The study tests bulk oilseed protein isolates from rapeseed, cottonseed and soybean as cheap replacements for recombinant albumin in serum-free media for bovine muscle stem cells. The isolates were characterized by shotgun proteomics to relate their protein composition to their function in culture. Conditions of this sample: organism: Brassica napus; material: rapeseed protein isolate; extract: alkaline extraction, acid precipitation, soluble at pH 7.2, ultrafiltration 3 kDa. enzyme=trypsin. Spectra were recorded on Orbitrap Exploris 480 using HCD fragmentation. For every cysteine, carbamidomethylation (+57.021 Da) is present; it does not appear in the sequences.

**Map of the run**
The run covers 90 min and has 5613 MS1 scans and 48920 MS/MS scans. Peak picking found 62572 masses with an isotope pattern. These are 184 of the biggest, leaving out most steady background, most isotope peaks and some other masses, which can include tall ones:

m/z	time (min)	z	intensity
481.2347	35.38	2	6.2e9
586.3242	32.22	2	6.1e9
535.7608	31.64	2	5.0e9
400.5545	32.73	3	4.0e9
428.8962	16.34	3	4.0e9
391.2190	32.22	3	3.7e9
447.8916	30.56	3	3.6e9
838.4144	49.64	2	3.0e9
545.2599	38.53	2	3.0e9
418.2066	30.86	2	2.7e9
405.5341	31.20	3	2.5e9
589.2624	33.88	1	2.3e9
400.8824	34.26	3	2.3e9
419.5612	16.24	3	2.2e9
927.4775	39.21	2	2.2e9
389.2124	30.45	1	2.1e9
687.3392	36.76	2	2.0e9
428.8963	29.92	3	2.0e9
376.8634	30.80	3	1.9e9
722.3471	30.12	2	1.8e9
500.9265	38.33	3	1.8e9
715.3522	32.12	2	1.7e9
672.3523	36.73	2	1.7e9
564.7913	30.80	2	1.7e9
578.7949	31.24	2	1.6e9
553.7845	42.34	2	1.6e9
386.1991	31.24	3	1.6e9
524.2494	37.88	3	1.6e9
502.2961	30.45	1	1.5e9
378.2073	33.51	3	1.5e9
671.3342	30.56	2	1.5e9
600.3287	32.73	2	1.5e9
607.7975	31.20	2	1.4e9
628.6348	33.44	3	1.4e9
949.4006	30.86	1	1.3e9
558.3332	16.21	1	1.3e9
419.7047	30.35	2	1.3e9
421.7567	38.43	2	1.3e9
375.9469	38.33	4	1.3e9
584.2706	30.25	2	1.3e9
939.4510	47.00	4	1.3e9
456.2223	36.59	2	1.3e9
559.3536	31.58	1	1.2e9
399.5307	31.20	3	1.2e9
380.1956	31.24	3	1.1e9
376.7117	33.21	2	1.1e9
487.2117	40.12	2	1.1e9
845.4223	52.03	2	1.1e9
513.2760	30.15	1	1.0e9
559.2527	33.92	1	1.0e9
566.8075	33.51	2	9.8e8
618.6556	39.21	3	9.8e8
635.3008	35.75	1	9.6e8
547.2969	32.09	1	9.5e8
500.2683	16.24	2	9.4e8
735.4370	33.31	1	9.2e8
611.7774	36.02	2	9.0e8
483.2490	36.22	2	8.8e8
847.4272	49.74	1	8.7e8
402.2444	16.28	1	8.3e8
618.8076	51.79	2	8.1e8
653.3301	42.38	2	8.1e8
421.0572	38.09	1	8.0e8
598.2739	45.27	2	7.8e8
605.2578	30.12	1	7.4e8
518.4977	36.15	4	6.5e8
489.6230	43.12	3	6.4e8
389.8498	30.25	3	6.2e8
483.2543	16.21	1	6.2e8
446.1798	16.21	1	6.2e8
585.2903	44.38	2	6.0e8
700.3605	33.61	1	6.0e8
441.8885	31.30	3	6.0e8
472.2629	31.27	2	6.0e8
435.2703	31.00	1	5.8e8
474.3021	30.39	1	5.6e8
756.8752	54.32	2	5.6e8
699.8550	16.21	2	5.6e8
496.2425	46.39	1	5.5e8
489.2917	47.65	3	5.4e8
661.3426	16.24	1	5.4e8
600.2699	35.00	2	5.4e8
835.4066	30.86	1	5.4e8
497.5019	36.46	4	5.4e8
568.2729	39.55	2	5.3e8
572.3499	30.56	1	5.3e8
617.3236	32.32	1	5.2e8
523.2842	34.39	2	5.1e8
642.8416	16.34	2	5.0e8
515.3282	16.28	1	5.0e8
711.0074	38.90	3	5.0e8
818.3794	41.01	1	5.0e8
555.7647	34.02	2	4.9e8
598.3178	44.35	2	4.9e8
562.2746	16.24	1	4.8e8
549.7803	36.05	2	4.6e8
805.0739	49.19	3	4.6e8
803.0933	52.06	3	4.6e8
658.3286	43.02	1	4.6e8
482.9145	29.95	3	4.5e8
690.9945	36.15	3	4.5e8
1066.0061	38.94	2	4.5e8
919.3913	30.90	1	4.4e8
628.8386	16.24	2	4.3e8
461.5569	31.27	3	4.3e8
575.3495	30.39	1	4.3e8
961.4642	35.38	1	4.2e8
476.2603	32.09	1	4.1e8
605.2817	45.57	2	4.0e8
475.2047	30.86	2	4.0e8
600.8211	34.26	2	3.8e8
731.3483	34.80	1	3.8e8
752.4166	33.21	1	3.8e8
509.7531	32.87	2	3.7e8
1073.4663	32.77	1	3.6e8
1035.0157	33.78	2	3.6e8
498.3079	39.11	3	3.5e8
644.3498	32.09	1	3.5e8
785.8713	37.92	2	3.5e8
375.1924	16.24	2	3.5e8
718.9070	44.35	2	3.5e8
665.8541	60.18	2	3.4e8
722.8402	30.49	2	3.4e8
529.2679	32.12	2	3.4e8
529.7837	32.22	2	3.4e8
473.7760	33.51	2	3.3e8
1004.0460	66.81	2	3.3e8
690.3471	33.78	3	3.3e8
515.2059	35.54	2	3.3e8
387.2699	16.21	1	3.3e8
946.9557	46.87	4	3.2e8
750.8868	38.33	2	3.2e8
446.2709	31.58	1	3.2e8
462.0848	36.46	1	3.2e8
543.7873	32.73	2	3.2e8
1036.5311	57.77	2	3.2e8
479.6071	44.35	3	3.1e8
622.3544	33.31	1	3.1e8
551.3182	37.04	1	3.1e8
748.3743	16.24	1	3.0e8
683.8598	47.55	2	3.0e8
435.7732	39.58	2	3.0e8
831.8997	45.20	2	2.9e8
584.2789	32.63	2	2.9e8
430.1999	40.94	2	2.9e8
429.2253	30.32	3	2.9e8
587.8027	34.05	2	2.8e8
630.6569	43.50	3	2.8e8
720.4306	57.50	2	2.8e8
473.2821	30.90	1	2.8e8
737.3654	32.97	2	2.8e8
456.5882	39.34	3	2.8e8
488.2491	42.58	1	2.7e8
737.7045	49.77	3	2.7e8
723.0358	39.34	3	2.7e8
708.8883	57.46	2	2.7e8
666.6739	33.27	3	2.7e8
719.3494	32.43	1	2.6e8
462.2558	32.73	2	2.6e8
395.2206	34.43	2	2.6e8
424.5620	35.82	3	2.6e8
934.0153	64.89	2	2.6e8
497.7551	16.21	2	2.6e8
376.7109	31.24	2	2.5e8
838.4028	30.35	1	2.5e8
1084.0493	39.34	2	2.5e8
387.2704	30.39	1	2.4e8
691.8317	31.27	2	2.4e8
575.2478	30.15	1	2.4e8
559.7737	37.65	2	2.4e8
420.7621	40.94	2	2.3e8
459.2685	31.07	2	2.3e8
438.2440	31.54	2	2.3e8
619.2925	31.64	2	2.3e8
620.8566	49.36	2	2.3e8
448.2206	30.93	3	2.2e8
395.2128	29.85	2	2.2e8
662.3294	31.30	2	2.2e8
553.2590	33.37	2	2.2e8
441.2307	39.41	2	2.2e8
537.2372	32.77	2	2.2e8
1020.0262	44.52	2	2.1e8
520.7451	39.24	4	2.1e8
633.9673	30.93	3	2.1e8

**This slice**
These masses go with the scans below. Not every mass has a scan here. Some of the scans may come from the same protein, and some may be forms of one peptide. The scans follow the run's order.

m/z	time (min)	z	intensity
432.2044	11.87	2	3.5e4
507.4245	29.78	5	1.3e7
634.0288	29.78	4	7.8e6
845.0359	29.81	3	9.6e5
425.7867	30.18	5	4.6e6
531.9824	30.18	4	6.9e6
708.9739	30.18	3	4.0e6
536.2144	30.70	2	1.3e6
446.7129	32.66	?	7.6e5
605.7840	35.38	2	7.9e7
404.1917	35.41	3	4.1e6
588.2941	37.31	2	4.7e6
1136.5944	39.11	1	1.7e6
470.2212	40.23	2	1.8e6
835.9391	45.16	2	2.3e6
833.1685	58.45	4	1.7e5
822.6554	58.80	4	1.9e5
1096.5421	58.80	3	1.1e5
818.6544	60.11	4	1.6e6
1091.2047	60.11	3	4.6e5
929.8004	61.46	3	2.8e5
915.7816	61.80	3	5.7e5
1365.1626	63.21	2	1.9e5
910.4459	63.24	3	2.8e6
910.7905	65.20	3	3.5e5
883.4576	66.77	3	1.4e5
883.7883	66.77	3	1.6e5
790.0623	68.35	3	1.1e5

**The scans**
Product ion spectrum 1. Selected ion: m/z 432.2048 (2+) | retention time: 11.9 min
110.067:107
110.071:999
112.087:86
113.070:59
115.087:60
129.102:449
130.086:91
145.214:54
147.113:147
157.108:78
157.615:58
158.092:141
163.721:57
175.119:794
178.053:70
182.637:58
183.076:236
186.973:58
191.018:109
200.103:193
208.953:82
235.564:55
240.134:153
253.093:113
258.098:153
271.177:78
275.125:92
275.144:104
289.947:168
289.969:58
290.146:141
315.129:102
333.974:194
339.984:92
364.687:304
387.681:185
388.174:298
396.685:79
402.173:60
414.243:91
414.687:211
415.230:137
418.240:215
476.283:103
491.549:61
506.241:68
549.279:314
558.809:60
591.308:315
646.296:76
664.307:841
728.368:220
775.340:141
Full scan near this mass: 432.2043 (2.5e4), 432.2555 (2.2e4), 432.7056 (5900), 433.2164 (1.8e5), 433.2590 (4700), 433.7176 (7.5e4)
Call: AQDMKDR (prob. 95%)
Fragment assignments: {"112.087": "Imm-R-NH3", "157.108": "y1-H2O", "158.092": "y1-NH3", "175.119": "y1", "183.076": "b2-NH3", "200.103": "b2", "275.144": "y4^2+", "290.146": "y2", "315.129": "b3", "387.681": "y6-H2O^2+", "388.174": "y6-NH3^2+", "396.685": "y6^2+", "418.240": "y3", "549.279": "y4", "646.296": "y5-H2O", "664.307": "y5", "775.340": "y6-NH3"}

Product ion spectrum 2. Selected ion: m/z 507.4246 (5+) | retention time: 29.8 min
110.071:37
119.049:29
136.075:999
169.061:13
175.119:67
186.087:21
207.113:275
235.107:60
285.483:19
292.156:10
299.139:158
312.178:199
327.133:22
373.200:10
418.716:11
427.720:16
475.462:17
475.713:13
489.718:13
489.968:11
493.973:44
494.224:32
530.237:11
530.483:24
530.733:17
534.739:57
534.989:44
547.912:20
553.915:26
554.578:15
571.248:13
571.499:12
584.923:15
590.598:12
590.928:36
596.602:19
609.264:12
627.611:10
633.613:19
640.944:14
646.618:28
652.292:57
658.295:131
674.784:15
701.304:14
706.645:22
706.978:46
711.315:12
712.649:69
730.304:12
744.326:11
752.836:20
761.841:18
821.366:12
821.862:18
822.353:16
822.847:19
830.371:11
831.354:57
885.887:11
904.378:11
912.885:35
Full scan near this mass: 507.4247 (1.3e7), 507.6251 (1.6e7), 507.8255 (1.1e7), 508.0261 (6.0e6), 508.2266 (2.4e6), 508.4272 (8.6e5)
Call: AYYYGQQHTGEEHDRDRDHR (prob. 99%)
Fragment assignments: {"110.071": "Imm-H", "136.075": "Imm-Y", "175.119": "y1", "186.087": "GQ internal", "207.113": "a2", "235.107": "b2", "285.483": "y6^3+", "292.156": "y4^2+", "299.139": "YY-CO internal", "312.178": "y2", "327.133": "YY internal", "418.716": "y6-H2O^2+", "427.720": "y6^2+", "553.915": "y13^3+", "596.602": "y14^3+", "658.295": "y16^3+", "711.315": "y11^2+", "712.649": "y17^3+", "752.836": "y12-H2O^2+", "761.841": "y12^2+", "821.366": "y19^3+", "821.862": "y13-NH3^2+", "830.371": "y13^2+", "885.887": "y14-NH3^2+"}

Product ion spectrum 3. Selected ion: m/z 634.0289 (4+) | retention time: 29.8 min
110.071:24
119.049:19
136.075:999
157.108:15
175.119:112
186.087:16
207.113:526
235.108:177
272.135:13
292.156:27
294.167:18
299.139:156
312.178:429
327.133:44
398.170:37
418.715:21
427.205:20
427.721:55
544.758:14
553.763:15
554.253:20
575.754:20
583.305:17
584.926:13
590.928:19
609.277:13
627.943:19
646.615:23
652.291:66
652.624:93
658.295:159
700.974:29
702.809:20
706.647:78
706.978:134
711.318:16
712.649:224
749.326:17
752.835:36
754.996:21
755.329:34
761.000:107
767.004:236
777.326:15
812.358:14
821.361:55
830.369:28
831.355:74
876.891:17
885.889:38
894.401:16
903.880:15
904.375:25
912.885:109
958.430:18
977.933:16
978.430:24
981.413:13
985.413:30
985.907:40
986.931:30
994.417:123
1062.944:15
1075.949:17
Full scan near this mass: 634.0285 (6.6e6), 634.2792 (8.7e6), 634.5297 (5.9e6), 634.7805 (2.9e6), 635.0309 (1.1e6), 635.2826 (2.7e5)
The same neutral mass as scan 2, at another charge and at about the same time. Shared peaks include scan 2's y2, y4^2+, y6^2+, y11^2+, y13^2+, y16^3+, y17^3+ and y19^3+.
Call: AYYYGQQHTGEEHDRDRDHR (prob. 99%)
Fragment assignments: {"110.071": "Imm-H", "136.075": "Imm-Y", "157.108": "y1-H2O", "175.119": "y1", "186.087": "GQ internal", "207.113": "a2", "235.108": "b2", "272.135": "DR internal", "292.156": "y4^2+", "294.167": "y2-H2O", "299.139": "YY-CO internal", "312.178": "y2", "327.133": "YY internal", "398.170": "b3", "418.715": "y6-H2O^2+", "427.205": "y3", "427.721": "y6^2+", "544.758": "y8-H2O^2+", "553.763": "y8^2+", "583.305": "y4", "609.277": "y9-H2O^2+", "658.295": "y16^3+", "702.809": "y11-NH3^2+", "711.318": "y11^2+", "712.649": "y17^3+", "752.835": "y12-H2O^2+", "767.004": "y18^3+", "821.361": "y19^3+", "830.369": "y13^2+", "885.889": "y14-NH3^2+", "894.401": "y14^2+", "958.430": "y15^2+", "977.933": "y16-H2O^2+", "978.430": "y16-NH3^2+", "986.931": "y16^2+"}

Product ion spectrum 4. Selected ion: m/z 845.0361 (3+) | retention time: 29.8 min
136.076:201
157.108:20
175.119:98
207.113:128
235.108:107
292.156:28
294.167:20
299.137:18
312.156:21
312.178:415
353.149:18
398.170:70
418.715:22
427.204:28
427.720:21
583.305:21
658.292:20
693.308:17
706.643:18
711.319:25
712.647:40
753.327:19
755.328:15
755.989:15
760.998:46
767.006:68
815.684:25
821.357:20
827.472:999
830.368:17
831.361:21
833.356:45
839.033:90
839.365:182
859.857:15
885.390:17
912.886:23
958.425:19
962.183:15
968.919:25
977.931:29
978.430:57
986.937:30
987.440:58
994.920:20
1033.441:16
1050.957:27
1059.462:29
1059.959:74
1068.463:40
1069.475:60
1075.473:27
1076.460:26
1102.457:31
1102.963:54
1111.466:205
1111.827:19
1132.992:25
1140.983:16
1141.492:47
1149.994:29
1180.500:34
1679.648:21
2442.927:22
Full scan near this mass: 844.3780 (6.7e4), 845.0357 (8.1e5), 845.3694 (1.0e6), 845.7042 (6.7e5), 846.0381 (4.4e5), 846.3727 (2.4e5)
Same neutral mass as scan 3, at another charge and at about the same time. Shared peaks include scan 3's y4^2+, y6^2+, y11^2+, y13^2+, y15^2+, y16^2+, y17^3+ and y18^3+.
Call: AYYYGQQHTGEEHDRDRDHR (prob. 99%)
Fragment assignments: {"136.076": "Imm-Y", "157.108": "y1-H2O", "175.119": "y1", "207.113": "a2", "235.108": "b2", "292.156": "y4^2+", "294.167": "y2-H2O", "312.178": "y2", "398.170": "b3", "418.715": "y6-H2O^2+", "427.204": "y3", "427.720": "y6^2+", "583.305": "y4", "711.319": "y11^2+", "712.647": "y17^3+", "753.327": "y12-NH3^2+", "767.006": "y18^3+", "821.357": "y13-H2O^2+", "830.368": "y13^2+", "839.033": "p-H2O^3+", "839.365": "p-NH3^3+", "885.390": "y14-H2O^2+", "958.425": "y15^2+", "977.931": "y16-H2O^2+", "978.430": "y16-NH3^2+", "986.937": "y16^2+", "987.440": "y16^2+ M+1", "1059.462": "y17-H2O^2+", "1059.959": "y17-NH3^2+", "1068.463": "y17^2+", "1102.457": "b18-H2O^2+", "1102.963": "b18-H2O^2+ M+1", "1111.466": "b18^2+", "1141.492": "y18-NH3^2+", "1149.994": "y18^2+"}

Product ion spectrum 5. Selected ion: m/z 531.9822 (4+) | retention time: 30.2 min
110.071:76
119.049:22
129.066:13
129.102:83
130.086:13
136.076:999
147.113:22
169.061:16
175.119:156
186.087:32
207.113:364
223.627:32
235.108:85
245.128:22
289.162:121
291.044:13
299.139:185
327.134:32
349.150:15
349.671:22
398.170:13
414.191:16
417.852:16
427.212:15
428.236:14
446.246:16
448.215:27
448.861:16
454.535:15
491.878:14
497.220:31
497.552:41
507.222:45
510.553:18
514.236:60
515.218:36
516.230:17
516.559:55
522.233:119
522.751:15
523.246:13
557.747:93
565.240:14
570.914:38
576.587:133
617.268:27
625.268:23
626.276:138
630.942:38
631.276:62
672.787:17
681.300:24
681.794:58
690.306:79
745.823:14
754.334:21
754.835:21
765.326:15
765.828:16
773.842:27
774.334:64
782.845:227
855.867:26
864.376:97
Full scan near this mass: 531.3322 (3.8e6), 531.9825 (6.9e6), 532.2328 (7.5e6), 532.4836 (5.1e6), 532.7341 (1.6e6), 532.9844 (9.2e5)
Against scan 4, this peptide measures about 408.19 Da lighter. The peaks in common include scan 4's b2, b3 and y1. Shifted by that mass, divided by the ion's charge: scan 4's y6^2+ to 223.627 (y3^2+ here), y11^2+ to 507.222 (y8^2+ here), y13^2+ to 626.276 (y10^2+ here), y15^2+ to 754.334 (y12^2+ here), y16^2+ to 782.845 (y13^2+ here).
Call: AYYYGQQHTGEEHDRDR (prob. 99%)
Fragment assignments: {"110.071": "Imm-H", "136.076": "Imm-Y", "175.119": "y1", "186.087": "GQ internal", "207.113": "a2", "223.627": "y3^2+", "235.108": "b2", "299.139": "YY-CO internal", "327.134": "YY internal", "349.150": "YGQ internal", "349.671": "y5^2+", "398.170": "b3", "414.191": "y6^2+", "417.852": "y10^3+", "428.236": "y3-H2O", "446.246": "y3", "507.222": "y8^2+", "522.233": "y13^3+", "557.747": "y9^2+", "576.587": "y14^3+", "617.268": "y10-H2O^2+", "626.276": "y10^2+", "630.942": "y15^3+", "631.276": "y15^3+ M+1", "681.300": "y5-NH3", "681.794": "y11-NH3^2+", "690.306": "y11^2+", "745.823": "y12-NH3^2+", "754.334": "y12^2+", "754.835": "y12^2+ M+1", "773.842": "y13-H2O^2+", "774.334": "y13-NH3^2+", "782.845": "y13^2+", "855.867": "y14-NH3^2+", "864.376": "y14^2+"}

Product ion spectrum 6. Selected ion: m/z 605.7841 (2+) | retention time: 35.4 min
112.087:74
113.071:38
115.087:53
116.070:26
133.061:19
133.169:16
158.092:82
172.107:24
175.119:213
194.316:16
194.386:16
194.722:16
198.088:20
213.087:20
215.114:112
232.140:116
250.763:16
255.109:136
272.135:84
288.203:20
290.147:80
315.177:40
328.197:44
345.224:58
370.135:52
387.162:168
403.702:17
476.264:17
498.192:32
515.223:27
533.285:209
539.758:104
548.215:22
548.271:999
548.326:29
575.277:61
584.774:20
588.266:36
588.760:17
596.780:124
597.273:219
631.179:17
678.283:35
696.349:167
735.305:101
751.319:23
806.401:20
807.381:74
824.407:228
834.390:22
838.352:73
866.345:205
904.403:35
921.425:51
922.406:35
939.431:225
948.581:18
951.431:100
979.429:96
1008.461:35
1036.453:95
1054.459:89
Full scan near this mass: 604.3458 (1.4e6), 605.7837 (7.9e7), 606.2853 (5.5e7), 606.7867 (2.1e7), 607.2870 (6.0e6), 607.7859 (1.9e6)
Call: DRDQYGMIGR (prob. 99%)
Fragment assignments: {"112.087": "Imm-R-NH3", "158.092": "y1-NH3", "175.119": "y1", "215.114": "y2-NH3", "232.140": "y2", "255.109": "b2-NH3", "272.135": "b2", "328.197": "y3-NH3", "345.224": "y3", "370.135": "b3-NH3", "387.162": "b3", "476.264": "y4", "498.192": "b4-NH3", "515.223": "b4", "533.285": "y5", "539.758": "y9-NH3^2+", "548.271": "y9^2+", "596.780": "p-H2O^2+", "597.273": "p-NH3^2+", "678.283": "b5", "696.349": "y6", "735.305": "b6", "807.381": "y7-NH3", "824.407": "y7", "838.352": "a7", "866.345": "b7", "921.425": "y8-H2O", "922.406": "y8-NH3", "939.431": "y8", "951.431": "a8", "979.429": "b8", "1008.461": "a9", "1036.453": "b9"}

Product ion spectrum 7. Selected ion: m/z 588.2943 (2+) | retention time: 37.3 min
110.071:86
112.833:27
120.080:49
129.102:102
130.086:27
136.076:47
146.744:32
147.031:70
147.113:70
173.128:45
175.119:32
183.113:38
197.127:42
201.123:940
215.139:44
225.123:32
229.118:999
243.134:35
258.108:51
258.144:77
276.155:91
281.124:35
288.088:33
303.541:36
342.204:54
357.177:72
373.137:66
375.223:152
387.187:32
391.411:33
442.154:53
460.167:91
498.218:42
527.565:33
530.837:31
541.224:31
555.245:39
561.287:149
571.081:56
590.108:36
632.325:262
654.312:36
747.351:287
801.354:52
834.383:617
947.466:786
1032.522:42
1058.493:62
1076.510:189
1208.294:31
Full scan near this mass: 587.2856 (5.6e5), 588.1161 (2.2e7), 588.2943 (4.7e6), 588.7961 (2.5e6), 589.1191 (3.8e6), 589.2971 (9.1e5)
Call: VELSDAGEVEK (prob. 99%)
Fragment assignments: {"129.102": "y1-H2O", "130.086": "y1-NH3", "147.113": "y1", "201.123": "a2", "215.139": "EL-CO internal", "225.123": "EL-H2O internal", "229.118": "b2", "243.134": "EL internal", "258.108": "AGE internal", "258.144": "y2-H2O", "276.155": "y2", "342.204": "b3", "357.177": "AGEV internal", "373.137": "DAGE internal", "375.223": "y3", "387.187": "LSDA internal", "561.287": "y5", "632.325": "y6", "654.312": "b7-H2O", "747.351": "y7", "801.354": "b8", "834.383": "y8", "947.466": "y9", "1058.493": "y10-H2O", "1076.510": "y10"}

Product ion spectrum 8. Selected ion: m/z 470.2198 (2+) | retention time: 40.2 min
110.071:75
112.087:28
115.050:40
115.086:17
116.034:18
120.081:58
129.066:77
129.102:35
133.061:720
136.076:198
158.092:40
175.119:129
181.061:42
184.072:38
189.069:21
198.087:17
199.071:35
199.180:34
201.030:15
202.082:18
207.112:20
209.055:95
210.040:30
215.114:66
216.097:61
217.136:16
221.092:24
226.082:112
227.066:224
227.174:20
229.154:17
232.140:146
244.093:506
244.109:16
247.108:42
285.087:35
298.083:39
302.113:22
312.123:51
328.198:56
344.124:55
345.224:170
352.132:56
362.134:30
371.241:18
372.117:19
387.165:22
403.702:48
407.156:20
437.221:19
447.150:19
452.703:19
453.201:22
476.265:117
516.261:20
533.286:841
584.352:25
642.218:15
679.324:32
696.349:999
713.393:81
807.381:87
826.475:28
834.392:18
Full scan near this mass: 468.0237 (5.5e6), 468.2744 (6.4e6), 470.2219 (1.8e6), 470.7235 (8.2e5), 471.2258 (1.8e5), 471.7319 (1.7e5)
Against scan 6, this peptide measures about 271.13 Da lighter. Shared peaks include scan 6's y1, y2, y3, y4, y5 and y6. Shifted by that mass: that scan's b4 to 244.093 (b2 here), b5 to 407.156 (b3 here).
Call: DQYGMIGR (prob. 99%)
Fragment assignments: {"112.087": "Imm-R-NH3", "136.076": "Imm-Y", "158.092": "y1-NH3", "175.119": "y1", "189.069": "GM internal", "215.114": "y2-NH3", "216.097": "a2", "221.092": "YG internal", "226.082": "b2-H2O", "227.066": "b2-NH3", "232.140": "y2", "244.093": "b2", "328.198": "y3-NH3", "345.224": "y3", "352.132": "YGM internal", "407.156": "b3", "447.150": "b4-NH3", "476.265": "y4", "516.261": "y5-NH3", "533.286": "y5", "679.324": "y6-NH3", "696.349": "y6", "807.381": "y7-NH3"}

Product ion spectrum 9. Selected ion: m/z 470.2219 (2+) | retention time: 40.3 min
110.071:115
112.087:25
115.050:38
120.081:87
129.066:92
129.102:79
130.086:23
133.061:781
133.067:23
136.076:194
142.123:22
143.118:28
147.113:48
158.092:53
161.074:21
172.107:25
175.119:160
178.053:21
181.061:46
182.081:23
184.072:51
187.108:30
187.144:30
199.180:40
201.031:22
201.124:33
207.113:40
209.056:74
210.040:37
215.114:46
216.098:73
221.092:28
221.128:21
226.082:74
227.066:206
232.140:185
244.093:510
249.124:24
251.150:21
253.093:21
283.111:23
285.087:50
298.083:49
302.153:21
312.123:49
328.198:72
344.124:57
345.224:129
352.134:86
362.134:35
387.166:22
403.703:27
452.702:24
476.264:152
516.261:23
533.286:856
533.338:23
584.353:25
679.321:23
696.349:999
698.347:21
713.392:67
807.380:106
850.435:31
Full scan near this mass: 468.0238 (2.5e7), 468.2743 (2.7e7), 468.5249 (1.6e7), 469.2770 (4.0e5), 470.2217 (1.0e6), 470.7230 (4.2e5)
The same precursor as scan 8 and at about the same time. Recurring here: that scan's b2, y1, y2, y3, y4, y5 and y6.
Call: DQYGMIGR (prob. 99%)
Fragment assignments: {"112.087": "Imm-R-NH3", "136.076": "Imm-Y", "158.092": "y1-NH3", "175.119": "y1", "215.114": "y2-NH3", "216.098": "a2", "221.092": "YG internal", "226.082": "b2-H2O", "227.066": "b2-NH3", "232.140": "y2", "244.093": "b2", "302.153": "GMI internal", "328.198": "y3-NH3", "345.224": "y3", "352.134": "YGM internal", "476.264": "y4", "516.261": "y5-NH3", "533.286": "y5", "679.321": "y6-NH3", "696.349": "y6", "807.380": "y7-NH3"}

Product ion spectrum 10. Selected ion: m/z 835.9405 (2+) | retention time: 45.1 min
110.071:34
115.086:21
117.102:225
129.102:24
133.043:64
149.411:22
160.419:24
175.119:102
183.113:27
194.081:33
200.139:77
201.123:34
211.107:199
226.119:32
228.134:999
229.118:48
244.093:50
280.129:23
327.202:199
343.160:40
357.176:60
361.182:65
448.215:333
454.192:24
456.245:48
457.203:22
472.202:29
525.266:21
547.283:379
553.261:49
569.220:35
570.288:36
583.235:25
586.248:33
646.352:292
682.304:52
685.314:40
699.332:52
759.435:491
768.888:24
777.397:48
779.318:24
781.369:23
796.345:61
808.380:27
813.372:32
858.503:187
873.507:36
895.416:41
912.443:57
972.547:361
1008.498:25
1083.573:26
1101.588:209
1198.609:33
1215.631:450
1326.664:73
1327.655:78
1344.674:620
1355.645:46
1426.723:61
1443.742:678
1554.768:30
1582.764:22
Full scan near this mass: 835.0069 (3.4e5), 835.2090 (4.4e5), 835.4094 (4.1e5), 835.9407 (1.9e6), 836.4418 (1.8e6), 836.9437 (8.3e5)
Call: VQVENENVLVVSGER (prob. 99%)
Fragment assignments: {"175.119": "y1", "200.139": "a2", "201.123": "VE-CO internal", "211.107": "b2-NH3", "228.134": "b2", "229.118": "VE internal", "244.093": "EN internal", "327.202": "b3", "343.160": "VEN internal", "357.176": "QVE internal", "361.182": "y3", "448.215": "y4", "456.245": "b4", "457.203": "NENV internal", "472.202": "VENE internal", "547.283": "y5", "553.261": "b5-NH3", "570.288": "b5", "646.352": "y6", "682.304": "b6-NH3", "699.332": "b6", "759.435": "y7", "777.397": "y14-H2O^2+", "796.345": "b7-NH3", "813.372": "b7", "858.503": "y8", "895.416": "b8-NH3", "912.443": "b8", "972.547": "y9", "1008.498": "b9-NH3", "1083.573": "y10-H2O", "1101.588": "y10", "1198.609": "y11-NH3", "1215.631": "y11", "1326.664": "y12-H2O", "1327.655": "y12-NH3", "1344.674": "y12", "1426.723": "y13-NH3", "1443.742": "y13", "1554.768": "y14-NH3"}

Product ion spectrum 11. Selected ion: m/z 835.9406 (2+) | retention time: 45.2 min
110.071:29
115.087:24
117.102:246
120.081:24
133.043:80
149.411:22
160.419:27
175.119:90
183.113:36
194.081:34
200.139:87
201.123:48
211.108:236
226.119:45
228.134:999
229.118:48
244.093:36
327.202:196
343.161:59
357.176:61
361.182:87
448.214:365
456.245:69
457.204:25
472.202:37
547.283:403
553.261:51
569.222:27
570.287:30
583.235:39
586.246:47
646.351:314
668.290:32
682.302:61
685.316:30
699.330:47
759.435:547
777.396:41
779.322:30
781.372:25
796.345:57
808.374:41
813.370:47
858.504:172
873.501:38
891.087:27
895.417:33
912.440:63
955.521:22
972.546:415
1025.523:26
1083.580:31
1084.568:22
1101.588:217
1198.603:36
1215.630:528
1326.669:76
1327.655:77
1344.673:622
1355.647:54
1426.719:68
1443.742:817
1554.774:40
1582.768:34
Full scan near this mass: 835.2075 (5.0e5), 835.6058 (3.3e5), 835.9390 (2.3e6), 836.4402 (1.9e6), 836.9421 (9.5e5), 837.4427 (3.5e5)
The same precursor as scan 10 and at about the same time. Shared peaks include that scan's y6, y7, y8, y9, y10, y11, y12 and y13.
Call: VQVENENVLVVSGER (prob. 99%)
Fragment assignments: {"175.119": "y1", "200.139": "a2", "201.123": "VE-CO internal", "211.108": "b2-NH3", "228.134": "b2", "229.118": "VE internal", "244.093": "EN internal", "327.202": "b3", "343.161": "VEN internal", "357.176": "QVE internal", "361.182": "y3", "448.214": "y4", "456.245": "b4", "457.204": "NENV internal", "472.202": "VENE internal", "547.283": "y5", "553.261": "b5-NH3", "570.287": "b5", "646.351": "y6", "682.302": "b6-NH3", "699.330": "b6", "759.435": "y7", "777.396": "y14-H2O^2+", "796.345": "b7-NH3", "813.370": "b7", "858.504": "y8", "895.417": "b8-NH3", "912.440": "b8", "955.521": "y9-NH3", "972.546": "y9", "1025.523": "b9", "1083.580": "y10-H2O", "1084.568": "y10-NH3", "1101.588": "y10", "1198.603": "y11-NH3", "1215.630": "y11", "1326.669": "y12-H2O", "1327.655": "y12-NH3", "1344.673": "y12", "1426.719": "y13-NH3", "1443.742": "y13", "1554.774": "y14-NH3"}

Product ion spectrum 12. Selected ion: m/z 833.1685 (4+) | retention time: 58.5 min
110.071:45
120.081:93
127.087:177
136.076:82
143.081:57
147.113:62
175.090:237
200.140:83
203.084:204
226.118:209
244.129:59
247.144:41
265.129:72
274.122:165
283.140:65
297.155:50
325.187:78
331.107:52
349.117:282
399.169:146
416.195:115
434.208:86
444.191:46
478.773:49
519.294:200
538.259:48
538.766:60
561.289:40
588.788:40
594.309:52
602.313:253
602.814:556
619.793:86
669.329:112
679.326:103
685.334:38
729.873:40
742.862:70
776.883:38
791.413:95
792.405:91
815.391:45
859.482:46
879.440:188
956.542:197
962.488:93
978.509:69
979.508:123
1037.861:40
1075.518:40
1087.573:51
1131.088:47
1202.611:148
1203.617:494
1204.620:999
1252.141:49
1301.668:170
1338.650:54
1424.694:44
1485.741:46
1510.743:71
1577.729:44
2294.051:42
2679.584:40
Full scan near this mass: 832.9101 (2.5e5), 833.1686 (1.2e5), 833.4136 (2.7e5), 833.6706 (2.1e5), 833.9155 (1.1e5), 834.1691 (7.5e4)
Call: AMAATPADVIEHQNAYVFVVDMPGIKGDEIK (prob. 90%)
Fragment assignments: {"110.071": "Imm-H", "120.081": "Imm-F", "136.076": "Imm-Y", "147.113": "y1", "175.090": "a2", "203.084": "b2", "226.118": "AAT-H2O internal", "244.129": "AAT internal", "274.122": "b3", "478.773": "y9^2+", "561.289": "y5", "859.482": "y8", "956.542": "y9", "1087.573": "y10", "1202.611": "y11", "1301.668": "y12"}

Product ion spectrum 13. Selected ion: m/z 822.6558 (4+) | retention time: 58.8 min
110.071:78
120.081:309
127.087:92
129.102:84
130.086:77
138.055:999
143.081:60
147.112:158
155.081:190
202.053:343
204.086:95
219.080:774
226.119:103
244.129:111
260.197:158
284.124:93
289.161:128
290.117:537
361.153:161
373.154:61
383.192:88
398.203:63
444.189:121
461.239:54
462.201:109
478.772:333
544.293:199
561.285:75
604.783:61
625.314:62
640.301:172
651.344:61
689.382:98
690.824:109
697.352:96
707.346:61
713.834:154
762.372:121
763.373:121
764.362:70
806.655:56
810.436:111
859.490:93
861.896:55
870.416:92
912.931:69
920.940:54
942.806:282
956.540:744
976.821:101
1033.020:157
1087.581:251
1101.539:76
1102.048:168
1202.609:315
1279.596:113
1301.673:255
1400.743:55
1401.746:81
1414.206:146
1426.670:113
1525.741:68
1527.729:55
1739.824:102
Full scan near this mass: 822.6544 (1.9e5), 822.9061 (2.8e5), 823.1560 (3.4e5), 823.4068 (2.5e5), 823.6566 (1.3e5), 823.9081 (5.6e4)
Call: AM[Oxidation]AATPADVIEHPDAYAFVVDMPGIKGDEIK (prob. 99%)
Fragment assignments: {"110.071": "Imm-H", "120.081": "Imm-F", "129.102": "y1-H2O", "130.086": "y1-NH3", "143.081": "AA internal", "147.112": "y1", "155.081": "b2-CH4SO", "219.080": "b2", "226.119": "b3-CH4SO", "244.129": "AAT internal", "260.197": "y2", "284.124": "PAD internal", "290.117": "b3", "361.153": "b4", "383.192": "PADV internal", "398.203": "b5-CH4SO", "444.189": "b5-H2O", "461.239": "FVVD internal", "462.201": "b5", "478.772": "y9^2+", "544.293": "y10^2+", "561.285": "y5", "625.314": "PADVIE internal", "651.344": "y12^2+", "689.382": "y6", "806.655": "p-CH4SO^4+", "859.490": "y8", "861.896": "b17-H2O^2+", "942.806": "y26^3+", "956.540": "y9", "1033.020": "y19^2+", "1087.581": "y10", "1101.539": "y20^2+", "1102.048": "y20^2+ M+1", "1202.609": "y11", "1301.673": "y12", "1400.743": "y13", "1401.746": "y13 M+1"}

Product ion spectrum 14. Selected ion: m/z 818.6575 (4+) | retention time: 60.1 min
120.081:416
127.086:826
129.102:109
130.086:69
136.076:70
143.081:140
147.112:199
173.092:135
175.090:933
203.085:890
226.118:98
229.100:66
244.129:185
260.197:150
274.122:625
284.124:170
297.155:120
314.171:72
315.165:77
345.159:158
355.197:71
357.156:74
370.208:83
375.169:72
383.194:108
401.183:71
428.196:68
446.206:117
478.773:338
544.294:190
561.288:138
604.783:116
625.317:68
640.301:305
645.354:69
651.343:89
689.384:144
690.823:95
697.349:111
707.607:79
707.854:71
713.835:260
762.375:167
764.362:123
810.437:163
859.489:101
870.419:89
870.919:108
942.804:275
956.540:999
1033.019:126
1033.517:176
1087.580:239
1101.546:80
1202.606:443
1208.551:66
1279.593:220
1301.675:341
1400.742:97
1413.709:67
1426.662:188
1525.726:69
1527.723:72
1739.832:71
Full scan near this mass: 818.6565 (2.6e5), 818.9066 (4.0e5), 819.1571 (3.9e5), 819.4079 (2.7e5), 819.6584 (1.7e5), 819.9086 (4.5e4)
Relative to scan 13, this peptide measures about 15.99 Da lighter. Shared peaks include that scan's y10^2+, y11, y12, y12^2+, y13, y19^2+, y20^2+ and y26^3+. Moved by the same mass: scan 13's b2 to 203.085, b3 to 274.122, b4 to 345.159, b5 to 446.206.
Call: AMAATPADVIEHPDAYAFVVDMPGIKGDEIK (prob. 99%)
Fragment assignments: {"120.081": "Imm-F", "129.102": "y1-H2O", "130.086": "y1-NH3", "136.076": "Imm-Y", "143.081": "AA internal", "147.112": "y1", "173.092": "AT internal", "175.090": "a2", "203.085": "b2", "226.118": "AAT-H2O internal", "229.100": "MP internal", "244.129": "AAT internal", "260.197": "y2", "274.122": "b3", "284.124": "PAD internal", "314.171": "VVD internal", "345.159": "b4", "375.169": "MAAT internal", "383.194": "PADV internal", "428.196": "b5-H2O", "446.206": "b5", "478.773": "y9^2+", "544.294": "y10^2+", "561.288": "y5", "625.317": "PADVIE internal", "651.343": "y12^2+", "689.384": "y6", "859.489": "y8", "942.804": "y26^3+", "956.540": "y9", "1033.019": "y19^2+", "1033.517": "y19^2+ M+1", "1087.580": "y10", "1101.546": "y20^2+", "1202.606": "y11", "1301.675": "y12", "1400.742": "y13", "1413.709": "y26^2+"}

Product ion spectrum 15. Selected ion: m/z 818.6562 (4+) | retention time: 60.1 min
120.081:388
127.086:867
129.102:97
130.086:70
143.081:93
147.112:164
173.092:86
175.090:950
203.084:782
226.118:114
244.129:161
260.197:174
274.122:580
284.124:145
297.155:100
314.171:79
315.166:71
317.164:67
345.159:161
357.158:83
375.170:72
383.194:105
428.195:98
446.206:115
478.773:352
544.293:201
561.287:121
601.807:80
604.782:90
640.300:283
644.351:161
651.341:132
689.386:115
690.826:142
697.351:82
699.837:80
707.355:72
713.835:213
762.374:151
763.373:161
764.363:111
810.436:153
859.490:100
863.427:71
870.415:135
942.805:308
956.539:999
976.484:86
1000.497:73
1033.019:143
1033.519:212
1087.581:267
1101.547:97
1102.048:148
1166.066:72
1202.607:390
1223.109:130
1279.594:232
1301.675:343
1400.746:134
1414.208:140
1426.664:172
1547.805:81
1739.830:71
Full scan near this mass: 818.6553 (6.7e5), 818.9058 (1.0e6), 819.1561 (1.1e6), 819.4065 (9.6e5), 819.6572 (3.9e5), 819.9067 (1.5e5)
The same precursor as scan 14 and at about the same time. Shared peaks include that scan's y10^2+, y11, y12, y12^2+, y13, y19^2+, y20^2+ and y26^3+.
Call: AMAATPADVIEHPDAYAFVVDMPGIKGDEIK (prob. 99%)
Fragment assignments: {"120.081": "Imm-F", "129.102": "y1-H2O", "130.086": "y1-NH3", "143.081": "AA internal", "147.112": "y1", "173.092": "AT internal", "175.090": "a2", "203.084": "b2", "226.118": "AAT-H2O internal", "244.129": "AAT internal", "260.197": "y2", "274.122": "b3", "284.124": "PAD internal", "314.171": "VVD internal", "317.164": "a4", "345.159": "b4", "375.170": "MAAT internal", "383.194": "PADV internal", "428.195": "b5-H2O", "446.206": "b5", "478.773": "y9^2+", "544.293": "y10^2+", "561.287": "y5", "601.807": "y11^2+", "651.341": "y12^2+", "689.386": "y6", "859.490": "y8", "942.805": "y26^3+", "956.539": "y9", "976.484": "y27^3+", "1033.019": "y19^2+", "1033.519": "y19^2+ M+1", "1087.581": "y10", "1101.547": "y20^2+", "1102.048": "y20^2+ M+1", "1166.066": "y21^2+", "1202.607": "y11", "1301.675": "y12", "1400.746": "y13", "1547.805": "y14"}

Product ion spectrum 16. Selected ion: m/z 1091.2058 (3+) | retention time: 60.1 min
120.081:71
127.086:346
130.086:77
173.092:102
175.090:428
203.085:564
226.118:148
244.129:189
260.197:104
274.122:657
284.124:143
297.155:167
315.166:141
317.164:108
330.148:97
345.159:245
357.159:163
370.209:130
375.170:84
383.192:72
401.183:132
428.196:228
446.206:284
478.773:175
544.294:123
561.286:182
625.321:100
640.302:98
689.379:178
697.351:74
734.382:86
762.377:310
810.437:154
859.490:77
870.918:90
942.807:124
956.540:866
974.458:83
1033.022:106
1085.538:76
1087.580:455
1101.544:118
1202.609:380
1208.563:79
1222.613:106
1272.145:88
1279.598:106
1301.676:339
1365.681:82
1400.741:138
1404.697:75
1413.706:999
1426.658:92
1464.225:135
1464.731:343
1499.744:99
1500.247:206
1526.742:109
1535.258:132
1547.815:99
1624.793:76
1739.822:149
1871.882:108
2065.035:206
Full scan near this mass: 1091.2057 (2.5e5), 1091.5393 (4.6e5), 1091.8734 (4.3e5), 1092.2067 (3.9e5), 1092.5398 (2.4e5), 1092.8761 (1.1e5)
The same neutral mass as scan 15, at another charge and at about the same time. Recurring here: that scan's y10, y10^2+, y11, y12, y13, y14, y19^2+ and y20^2+.
Call: AMAATPADVIEHPDAYAFVVDMPGIKGDEIK (prob. 99%)
Fragment assignments: {"120.081": "Imm-F", "130.086": "y1-NH3", "173.092": "AT internal", "175.090": "a2", "203.085": "b2", "226.118": "AAT-H2O internal", "244.129": "AAT internal", "260.197": "y2", "274.122": "b3", "284.124": "PAD internal", "317.164": "a4", "345.159": "b4", "375.170": "MAAT internal", "383.192": "PADV internal", "428.196": "b5-H2O", "446.206": "b5", "478.773": "y9^2+", "544.294": "y10^2+", "561.286": "y5", "625.321": "PADVIE internal", "689.379": "y6", "859.490": "y8", "956.540": "y9", "1033.022": "y19^2+", "1085.538": "p-NH3^3+", "1087.580": "y10", "1101.544": "y20^2+", "1202.609": "y11", "1222.613": "y22^2+", "1272.145": "y23^2+", "1301.676": "y12", "1400.741": "y13", "1404.697": "y26-H2O^2+", "1413.706": "y26^2+", "1464.225": "y27^2+", "1464.731": "y27^2+ M+1", "1499.744": "y28^2+", "1500.247": "y28^2+ M+1", "1526.742": "y29-NH3^2+", "1535.258": "y29^2+", "1547.815": "y14", "2065.035": "y19"}

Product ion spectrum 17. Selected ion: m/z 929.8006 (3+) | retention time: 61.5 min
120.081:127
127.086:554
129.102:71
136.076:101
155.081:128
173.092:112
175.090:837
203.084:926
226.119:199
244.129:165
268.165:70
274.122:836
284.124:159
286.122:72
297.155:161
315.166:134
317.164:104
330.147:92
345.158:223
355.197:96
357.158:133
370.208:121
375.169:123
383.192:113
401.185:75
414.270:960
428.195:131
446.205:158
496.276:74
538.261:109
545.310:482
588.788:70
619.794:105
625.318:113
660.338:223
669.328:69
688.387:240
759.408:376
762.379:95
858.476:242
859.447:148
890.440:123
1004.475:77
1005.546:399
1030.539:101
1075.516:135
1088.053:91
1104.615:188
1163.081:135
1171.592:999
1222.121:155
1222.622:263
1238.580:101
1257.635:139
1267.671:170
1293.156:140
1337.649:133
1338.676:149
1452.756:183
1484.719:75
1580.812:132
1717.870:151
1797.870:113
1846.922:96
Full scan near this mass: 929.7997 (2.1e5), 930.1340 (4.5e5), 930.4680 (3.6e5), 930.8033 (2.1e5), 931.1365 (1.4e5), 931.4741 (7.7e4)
Against scan 12, the neutral mass is about 542.26 Da lighter. Recurring here: scan 12's b2 and b3. Shifted by that mass: that scan's y9 to 414.270 (y4 here), y10 to 545.310 (y5 here), y11 to 660.338 (y6 here), y12 to 759.408 (y7 here).
Call: AMAATPADVIEHQNAYVFVVDMPGIK (prob. 99%)
Fragment assignments: {"120.081": "Imm-F", "127.086": "PG-CO internal", "129.102": "y1-H2O", "136.076": "Imm-Y", "155.081": "PG internal", "173.092": "AT internal", "175.090": "a2", "203.084": "b2", "226.119": "AAT-H2O internal", "244.129": "AAT internal", "268.165": "PGI internal", "274.122": "b3", "284.124": "PAD internal", "286.122": "MPG internal", "317.164": "a4", "345.158": "b4", "375.169": "MAAT internal", "383.192": "PADV internal", "414.270": "y4", "428.195": "b5-H2O", "446.205": "b5", "496.276": "PADVI internal", "545.310": "y5", "625.318": "PADVIE internal", "660.338": "y6", "759.408": "y7", "858.476": "y8", "859.447": "y15^2+", "1005.546": "y9", "1104.615": "y10", "1163.081": "y21-NH3^2+", "1171.592": "y21^2+", "1222.121": "y22^2+", "1222.622": "y22^2+ M+1", "1257.635": "y23^2+", "1267.671": "y11", "1293.156": "y24^2+", "1452.756": "y13", "1580.812": "y14", "1717.870": "y15", "1846.922": "y16"}

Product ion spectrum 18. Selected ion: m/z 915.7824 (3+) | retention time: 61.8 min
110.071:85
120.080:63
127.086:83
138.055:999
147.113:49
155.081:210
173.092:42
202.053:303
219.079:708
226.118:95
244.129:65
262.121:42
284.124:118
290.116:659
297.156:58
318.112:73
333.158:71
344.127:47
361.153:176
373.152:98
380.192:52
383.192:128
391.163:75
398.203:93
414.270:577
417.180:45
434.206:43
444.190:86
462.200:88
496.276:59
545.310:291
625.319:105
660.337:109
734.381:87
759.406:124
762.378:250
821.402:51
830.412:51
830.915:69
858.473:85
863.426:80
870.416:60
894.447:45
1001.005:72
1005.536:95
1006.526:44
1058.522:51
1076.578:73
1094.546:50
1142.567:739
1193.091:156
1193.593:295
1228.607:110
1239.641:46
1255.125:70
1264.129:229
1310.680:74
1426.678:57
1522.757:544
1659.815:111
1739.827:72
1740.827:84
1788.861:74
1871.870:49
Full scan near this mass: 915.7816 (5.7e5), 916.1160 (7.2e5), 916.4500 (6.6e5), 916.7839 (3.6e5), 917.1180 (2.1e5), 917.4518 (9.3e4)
Relative to scan 13, this peptide measures about 542.27 Da lighter. Recurring here: that scan's b2, b3, b4, b5 and y1. Shifted by that mass: that scan's y9 to 414.270 (y4 here), y10 to 545.310 (y5 here), y11 to 660.337 (y6 here), y12 to 759.406 (y7 here), y13 to 858.473 (y8 here).
Call: AM[Oxidation]AATPADVIEHPDAYAFVVDMPGIK (prob. 99%)
Fragment assignments: {"110.071": "Imm-H", "120.080": "Imm-F", "147.113": "y1", "155.081": "b2-CH4SO", "173.092": "AT internal", "219.079": "b2", "226.118": "b3-CH4SO", "244.129": "AAT internal", "262.121": "a3", "284.124": "PAD internal", "290.116": "b3", "297.156": "b4-CH4SO", "333.158": "a4", "344.127": "DMP internal", "361.153": "b4", "380.192": "IEH internal", "383.192": "PADV internal", "391.163": "M[Oxidation]AAT internal", "398.203": "b5-CH4SO", "414.270": "y4", "434.206": "a5", "444.190": "b5-H2O", "462.200": "b5", "496.276": "PADVI internal", "545.310": "y5", "625.319": "PADVIE internal", "660.337": "y6", "759.406": "y7", "821.402": "y15-H2O^2+", "830.412": "y15^2+", "830.915": "y15^2+ M+1", "858.473": "y8", "894.447": "p-CH4SO^3+", "1001.005": "y18^2+", "1005.536": "y9", "1058.522": "y19^2+", "1076.578": "y10", "1142.567": "y21^2+", "1193.091": "y22^2+", "1193.593": "y22^2+ M+1", "1228.607": "y23^2+", "1239.641": "y11", "1255.125": "y24-H2O^2+", "1264.129": "y24^2+", "1310.680": "y12", "1522.757": "y14", "1659.815": "y15", "1788.861": "y16"}

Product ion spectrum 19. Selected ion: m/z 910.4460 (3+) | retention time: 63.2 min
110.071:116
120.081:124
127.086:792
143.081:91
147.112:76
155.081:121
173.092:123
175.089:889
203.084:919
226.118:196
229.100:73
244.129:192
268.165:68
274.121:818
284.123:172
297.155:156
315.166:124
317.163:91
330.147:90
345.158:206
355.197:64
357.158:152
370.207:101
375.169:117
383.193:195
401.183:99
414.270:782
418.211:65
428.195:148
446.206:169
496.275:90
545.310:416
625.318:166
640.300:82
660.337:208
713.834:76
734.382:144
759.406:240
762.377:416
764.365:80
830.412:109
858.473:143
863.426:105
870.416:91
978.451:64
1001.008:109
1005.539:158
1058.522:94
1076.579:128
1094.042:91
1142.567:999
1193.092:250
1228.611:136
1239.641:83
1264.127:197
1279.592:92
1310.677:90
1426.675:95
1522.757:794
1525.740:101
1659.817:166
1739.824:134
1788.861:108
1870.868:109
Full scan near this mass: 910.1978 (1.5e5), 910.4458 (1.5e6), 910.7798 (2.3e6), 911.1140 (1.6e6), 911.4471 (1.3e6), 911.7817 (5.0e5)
Compared with scan 18, the neutral mass is about 16.01 Da lighter. Shared peaks include scan 18's y15^2+, y16, y18^2+, y19^2+, y21^2+, y22^2+, y23^2+ and y24^2+.
Call: AMAATPADVIEHPDAYAFVVDMPGIK (prob. 99%)
Fragment assignments: {"110.071": "Imm-H", "120.081": "Imm-F", "127.086": "PG-CO internal", "143.081": "AA internal", "147.112": "y1", "155.081": "PG internal", "173.092": "AT internal", "175.089": "a2", "203.084": "b2", "226.118": "AAT-H2O internal", "229.100": "MP internal", "244.129": "AAT internal", "268.165": "PGI internal", "274.121": "b3", "284.123": "PAD internal", "317.163": "a4", "345.158": "b4", "375.169": "MAAT internal", "383.193": "PADV internal", "414.270": "y4", "418.211": "a5", "428.195": "b5-H2O", "446.206": "b5", "496.275": "PADVI internal", "545.310": "y5", "625.318": "PADVIE internal", "660.337": "y6", "759.406": "y7", "830.412": "y15^2+", "858.473": "y8", "1001.008": "y18^2+", "1005.539": "y9", "1058.522": "y19^2+", "1076.579": "y10", "1094.042": "y20^2+", "1142.567": "y21^2+", "1193.092": "y22^2+", "1228.611": "y23^2+", "1239.641": "y11", "1264.127": "y24^2+", "1310.677": "y12", "1522.757": "y14", "1659.817": "y15", "1788.861": "y16"}

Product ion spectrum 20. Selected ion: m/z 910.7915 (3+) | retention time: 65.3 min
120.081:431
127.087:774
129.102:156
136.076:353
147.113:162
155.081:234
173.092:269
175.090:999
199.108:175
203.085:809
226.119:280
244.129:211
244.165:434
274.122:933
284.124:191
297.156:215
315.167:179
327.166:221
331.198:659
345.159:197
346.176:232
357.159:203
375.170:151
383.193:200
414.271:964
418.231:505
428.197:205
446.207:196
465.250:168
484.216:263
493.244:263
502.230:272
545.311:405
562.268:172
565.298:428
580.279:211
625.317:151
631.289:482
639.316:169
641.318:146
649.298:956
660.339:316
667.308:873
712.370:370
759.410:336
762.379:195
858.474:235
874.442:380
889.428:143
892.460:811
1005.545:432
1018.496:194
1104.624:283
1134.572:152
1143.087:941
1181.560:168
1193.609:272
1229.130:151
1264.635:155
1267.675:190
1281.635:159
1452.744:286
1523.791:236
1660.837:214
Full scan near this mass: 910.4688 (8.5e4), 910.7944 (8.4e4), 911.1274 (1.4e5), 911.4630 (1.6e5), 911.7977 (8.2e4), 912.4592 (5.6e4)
Call: AMAATPADVIEHANAYVFVVDMPGIK (prob. 99%)
Fragment assignments: {"120.081": "Imm-F", "127.087": "PG-CO internal", "129.102": "y1-H2O", "136.076": "Imm-Y", "147.113": "y1", "155.081": "PG internal", "173.092": "AT internal", "175.090": "a2", "199.108": "TP internal", "203.085": "b2", "226.119": "AAT-H2O internal", "244.129": "AAT internal", "274.122": "b3", "284.124": "PAD internal", "345.159": "b4", "375.170": "MAAT internal", "383.193": "PADV internal", "414.271": "y4", "428.197": "b5-H2O", "446.207": "b5", "545.311": "y5", "625.317": "PADVIE internal", "660.339": "y6", "759.410": "y7", "858.474": "y8", "1005.545": "y9", "1134.572": "y21-NH3^2+", "1143.087": "y21^2+", "1193.609": "y22^2+", "1229.130": "y23^2+", "1264.635": "y24^2+", "1267.675": "y11", "1452.744": "y13", "1523.791": "y14", "1660.837": "y15"}

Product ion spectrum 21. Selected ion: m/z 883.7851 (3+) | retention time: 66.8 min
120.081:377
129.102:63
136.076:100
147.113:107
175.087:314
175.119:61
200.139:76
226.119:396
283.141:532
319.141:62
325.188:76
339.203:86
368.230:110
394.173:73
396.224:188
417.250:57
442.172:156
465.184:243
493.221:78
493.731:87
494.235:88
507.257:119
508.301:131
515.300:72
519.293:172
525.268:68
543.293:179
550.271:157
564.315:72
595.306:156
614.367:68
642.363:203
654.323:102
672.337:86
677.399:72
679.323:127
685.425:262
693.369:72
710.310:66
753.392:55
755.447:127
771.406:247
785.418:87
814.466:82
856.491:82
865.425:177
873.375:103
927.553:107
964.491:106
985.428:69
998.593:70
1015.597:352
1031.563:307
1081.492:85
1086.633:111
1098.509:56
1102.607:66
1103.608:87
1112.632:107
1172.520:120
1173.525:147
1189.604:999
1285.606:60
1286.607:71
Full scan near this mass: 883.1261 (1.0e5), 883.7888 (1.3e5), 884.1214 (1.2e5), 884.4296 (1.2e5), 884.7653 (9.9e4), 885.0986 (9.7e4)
Call: HATGDEVYLADLFLAPQIYGAINR via the M+2 peak (prob. 80%); something else (prob. 20%)
Fragment assignments: {"120.081": "Imm-F", "136.076": "Imm-Y", "175.087": "b4-H2O^2+", "175.119": "y1", "339.203": "PQI internal", "493.731": "b9^2+", "494.235": "b9^2+ M+1", "543.293": "y10-NH3^2+", "693.369": "y6", "710.310": "b7", "873.375": "b8", "1031.563": "y9", "1102.607": "y10", "1103.608": "y10 M+1", "1172.520": "b11", "1173.525": "b11 M+1", "1285.606": "b12", "1286.607": "b12 M+1"}

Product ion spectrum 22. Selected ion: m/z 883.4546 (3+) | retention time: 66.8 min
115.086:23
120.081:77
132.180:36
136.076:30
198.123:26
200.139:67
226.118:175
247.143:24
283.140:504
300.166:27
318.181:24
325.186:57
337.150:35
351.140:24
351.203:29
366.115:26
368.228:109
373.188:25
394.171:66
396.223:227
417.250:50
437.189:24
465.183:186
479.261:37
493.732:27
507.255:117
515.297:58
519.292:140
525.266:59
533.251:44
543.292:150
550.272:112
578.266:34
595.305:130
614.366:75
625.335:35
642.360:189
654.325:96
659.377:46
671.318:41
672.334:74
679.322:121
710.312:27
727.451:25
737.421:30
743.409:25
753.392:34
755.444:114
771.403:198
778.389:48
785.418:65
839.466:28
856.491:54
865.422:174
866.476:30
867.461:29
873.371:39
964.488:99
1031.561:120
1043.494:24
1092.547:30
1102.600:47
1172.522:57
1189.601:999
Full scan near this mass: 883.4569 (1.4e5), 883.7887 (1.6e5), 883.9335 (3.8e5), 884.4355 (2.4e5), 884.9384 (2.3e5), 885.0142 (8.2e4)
Call: HATGDEVYLADLFLAPQIYGAINR via the M+1 peak (prob. 45%); something else (prob. 55%)
Fragment assignments: {"120.081": "Imm-F", "136.076": "Imm-Y", "437.189": "b8^2+", "493.732": "b9^2+", "543.292": "y10-NH3^2+", "710.312": "b7", "873.371": "b8", "1031.561": "y9", "1102.600": "y10", "1172.522": "b11"}

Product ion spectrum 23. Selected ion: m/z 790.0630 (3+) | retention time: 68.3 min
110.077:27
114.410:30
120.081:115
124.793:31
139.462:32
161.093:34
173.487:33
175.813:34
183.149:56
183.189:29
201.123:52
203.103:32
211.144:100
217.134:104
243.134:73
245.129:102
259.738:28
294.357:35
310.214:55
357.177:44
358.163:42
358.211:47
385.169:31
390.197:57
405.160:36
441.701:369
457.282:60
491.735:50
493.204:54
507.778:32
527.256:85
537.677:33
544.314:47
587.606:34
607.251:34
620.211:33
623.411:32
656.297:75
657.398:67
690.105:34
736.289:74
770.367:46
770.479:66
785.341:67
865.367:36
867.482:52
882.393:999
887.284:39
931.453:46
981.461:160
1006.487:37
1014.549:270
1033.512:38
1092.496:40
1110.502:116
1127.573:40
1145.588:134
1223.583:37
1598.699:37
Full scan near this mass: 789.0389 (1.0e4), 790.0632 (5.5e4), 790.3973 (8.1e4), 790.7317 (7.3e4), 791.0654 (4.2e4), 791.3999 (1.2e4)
Call: FPIVSILEDMLEVPEEHNEK (prob. 98%)
Fragment assignments: {"120.081": "Imm-F", "183.149": "PI-CO internal", "201.123": "SI internal", "211.144": "PI internal", "217.134": "a2", "243.134": "LE internal", "245.129": "b2", "310.214": "PIV internal", "358.211": "b3", "390.197": "y3", "441.701": "y7^2+", "457.282": "b4", "493.204": "PEEH internal", "527.256": "y4", "544.314": "b5", "623.411": "PIVSIL internal", "656.297": "y5", "657.398": "b6", "736.289": "PEEHNE internal", "770.479": "b7", "785.341": "y6", "865.367": "y7-NH3", "882.393": "y7", "981.461": "y8", "1014.549": "b9", "1092.496": "y9-H2O", "1110.502": "y9", "1127.573": "b10-H2O", "1145.588": "b10", "1223.583": "y10", "1598.699": "y13"}

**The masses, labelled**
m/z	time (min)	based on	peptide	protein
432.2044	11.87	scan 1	AQDMKDR	Oleosin Bn-V (P29109)
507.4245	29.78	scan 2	AYYYGQQHTGEEHDRDRDHR	Oleosin Bn-V (P29109)
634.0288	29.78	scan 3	AYYYGQQHTGEEHDRDRDHR	Oleosin Bn-V (P29109)
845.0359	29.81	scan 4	AYYYGQQHTGEEHDRDRDHR	Oleosin Bn-V (P29109)
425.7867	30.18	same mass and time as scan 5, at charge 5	AYYYGQQHTGEEHDRDR	Oleosin Bn-V (P29109)
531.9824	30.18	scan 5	AYYYGQQHTGEEHDRDR	Oleosin Bn-V (P29109)
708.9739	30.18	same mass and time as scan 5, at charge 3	AYYYGQQHTGEEHDRDR	Oleosin Bn-V (P29109)
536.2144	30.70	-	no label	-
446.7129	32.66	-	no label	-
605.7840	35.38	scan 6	DRDQYGMIGR	Oleosin Bn-V (P29109)
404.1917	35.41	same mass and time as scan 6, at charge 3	DRDQYGMIGR	Oleosin Bn-V (P29109)
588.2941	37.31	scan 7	VELSDAGEVEK	Lipoyl-binding domain-containing protein (A0ABQ7X5L8)
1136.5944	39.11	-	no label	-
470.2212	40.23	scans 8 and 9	DQYGMIGR	Oleosin Bn-V (P29109)
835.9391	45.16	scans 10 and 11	VQVENENVLVVSGER	a variant or close relative of hypothetical protein (I7DDY9)
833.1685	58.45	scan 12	AMAATPADVIEHQNAYVFVVDMPGIKGDEIK	a variant or close relative of hypothetical protein (I7DDY9)
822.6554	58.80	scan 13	AM[Oxidation]AATPADVIEHPDAYAFVVDMPGIKGDEIK	a variant or close relative of hypothetical protein (I7DDY9)
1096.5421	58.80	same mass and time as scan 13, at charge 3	AM[Oxidation]AATPADVIEHPDAYAFVVDMPGIKGDEIK	a variant or close relative of hypothetical protein (I7DDY9)
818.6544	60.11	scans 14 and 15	AMAATPADVIEHPDAYAFVVDMPGIKGDEIK	a variant or close relative of hypothetical protein (I7DDY9)
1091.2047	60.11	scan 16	AMAATPADVIEHPDAYAFVVDMPGIKGDEIK	a variant or close relative of hypothetical protein (I7DDY9)
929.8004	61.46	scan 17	AMAATPADVIEHQNAYVFVVDMPGIK	a variant or close relative of hypothetical protein (I7DDY9)
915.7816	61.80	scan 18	AM[Oxidation]AATPADVIEHPDAYAFVVDMPGIK	a variant or close relative of hypothetical protein (I7DDY9)
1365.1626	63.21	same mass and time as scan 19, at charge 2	AMAATPADVIEHPDAYAFVVDMPGIK	a variant or close relative of hypothetical protein (I7DDY9)
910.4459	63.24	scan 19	AMAATPADVIEHPDAYAFVVDMPGIK	a variant or close relative of hypothetical protein (I7DDY9)
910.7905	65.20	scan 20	AMAATPADVIEHANAYVFVVDMPGIK	a variant or close relative of hypothetical protein (I7DDY9)
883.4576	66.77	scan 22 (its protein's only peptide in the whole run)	HATGDEVYLADLFLAPQIYGAINR via the M+1 peak (only a guess)	glutathione transferase (A0ABQ8D4V1), if the peptide is right (rests on one peptide)
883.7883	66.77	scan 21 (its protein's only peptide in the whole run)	HATGDEVYLADLFLAPQIYGAINR via the M+2 peak (uncertain)	glutathione transferase (A0ABQ8D4V1), if the peptide is right (rests on one peptide)
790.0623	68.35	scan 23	FPIVSILEDMLEVPEEHNEK	a variant or close relative of hypothetical protein (I7DDY9)

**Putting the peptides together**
- Scans 1, 2, 3, 4, 5, 6, 8 and 9: 5 peptides of Oleosin Bn-V (P29109). These scans cover residues 20-29 and 144-170 of its 183 residues.
- Scans 10, 11, 12, 13, 14, 15, 16, 17, 18, 19, 20 and 23: 7 peptides of hypothetical protein (DARMORV10_A10P25740.1, I7DDY9) or of its close relatives.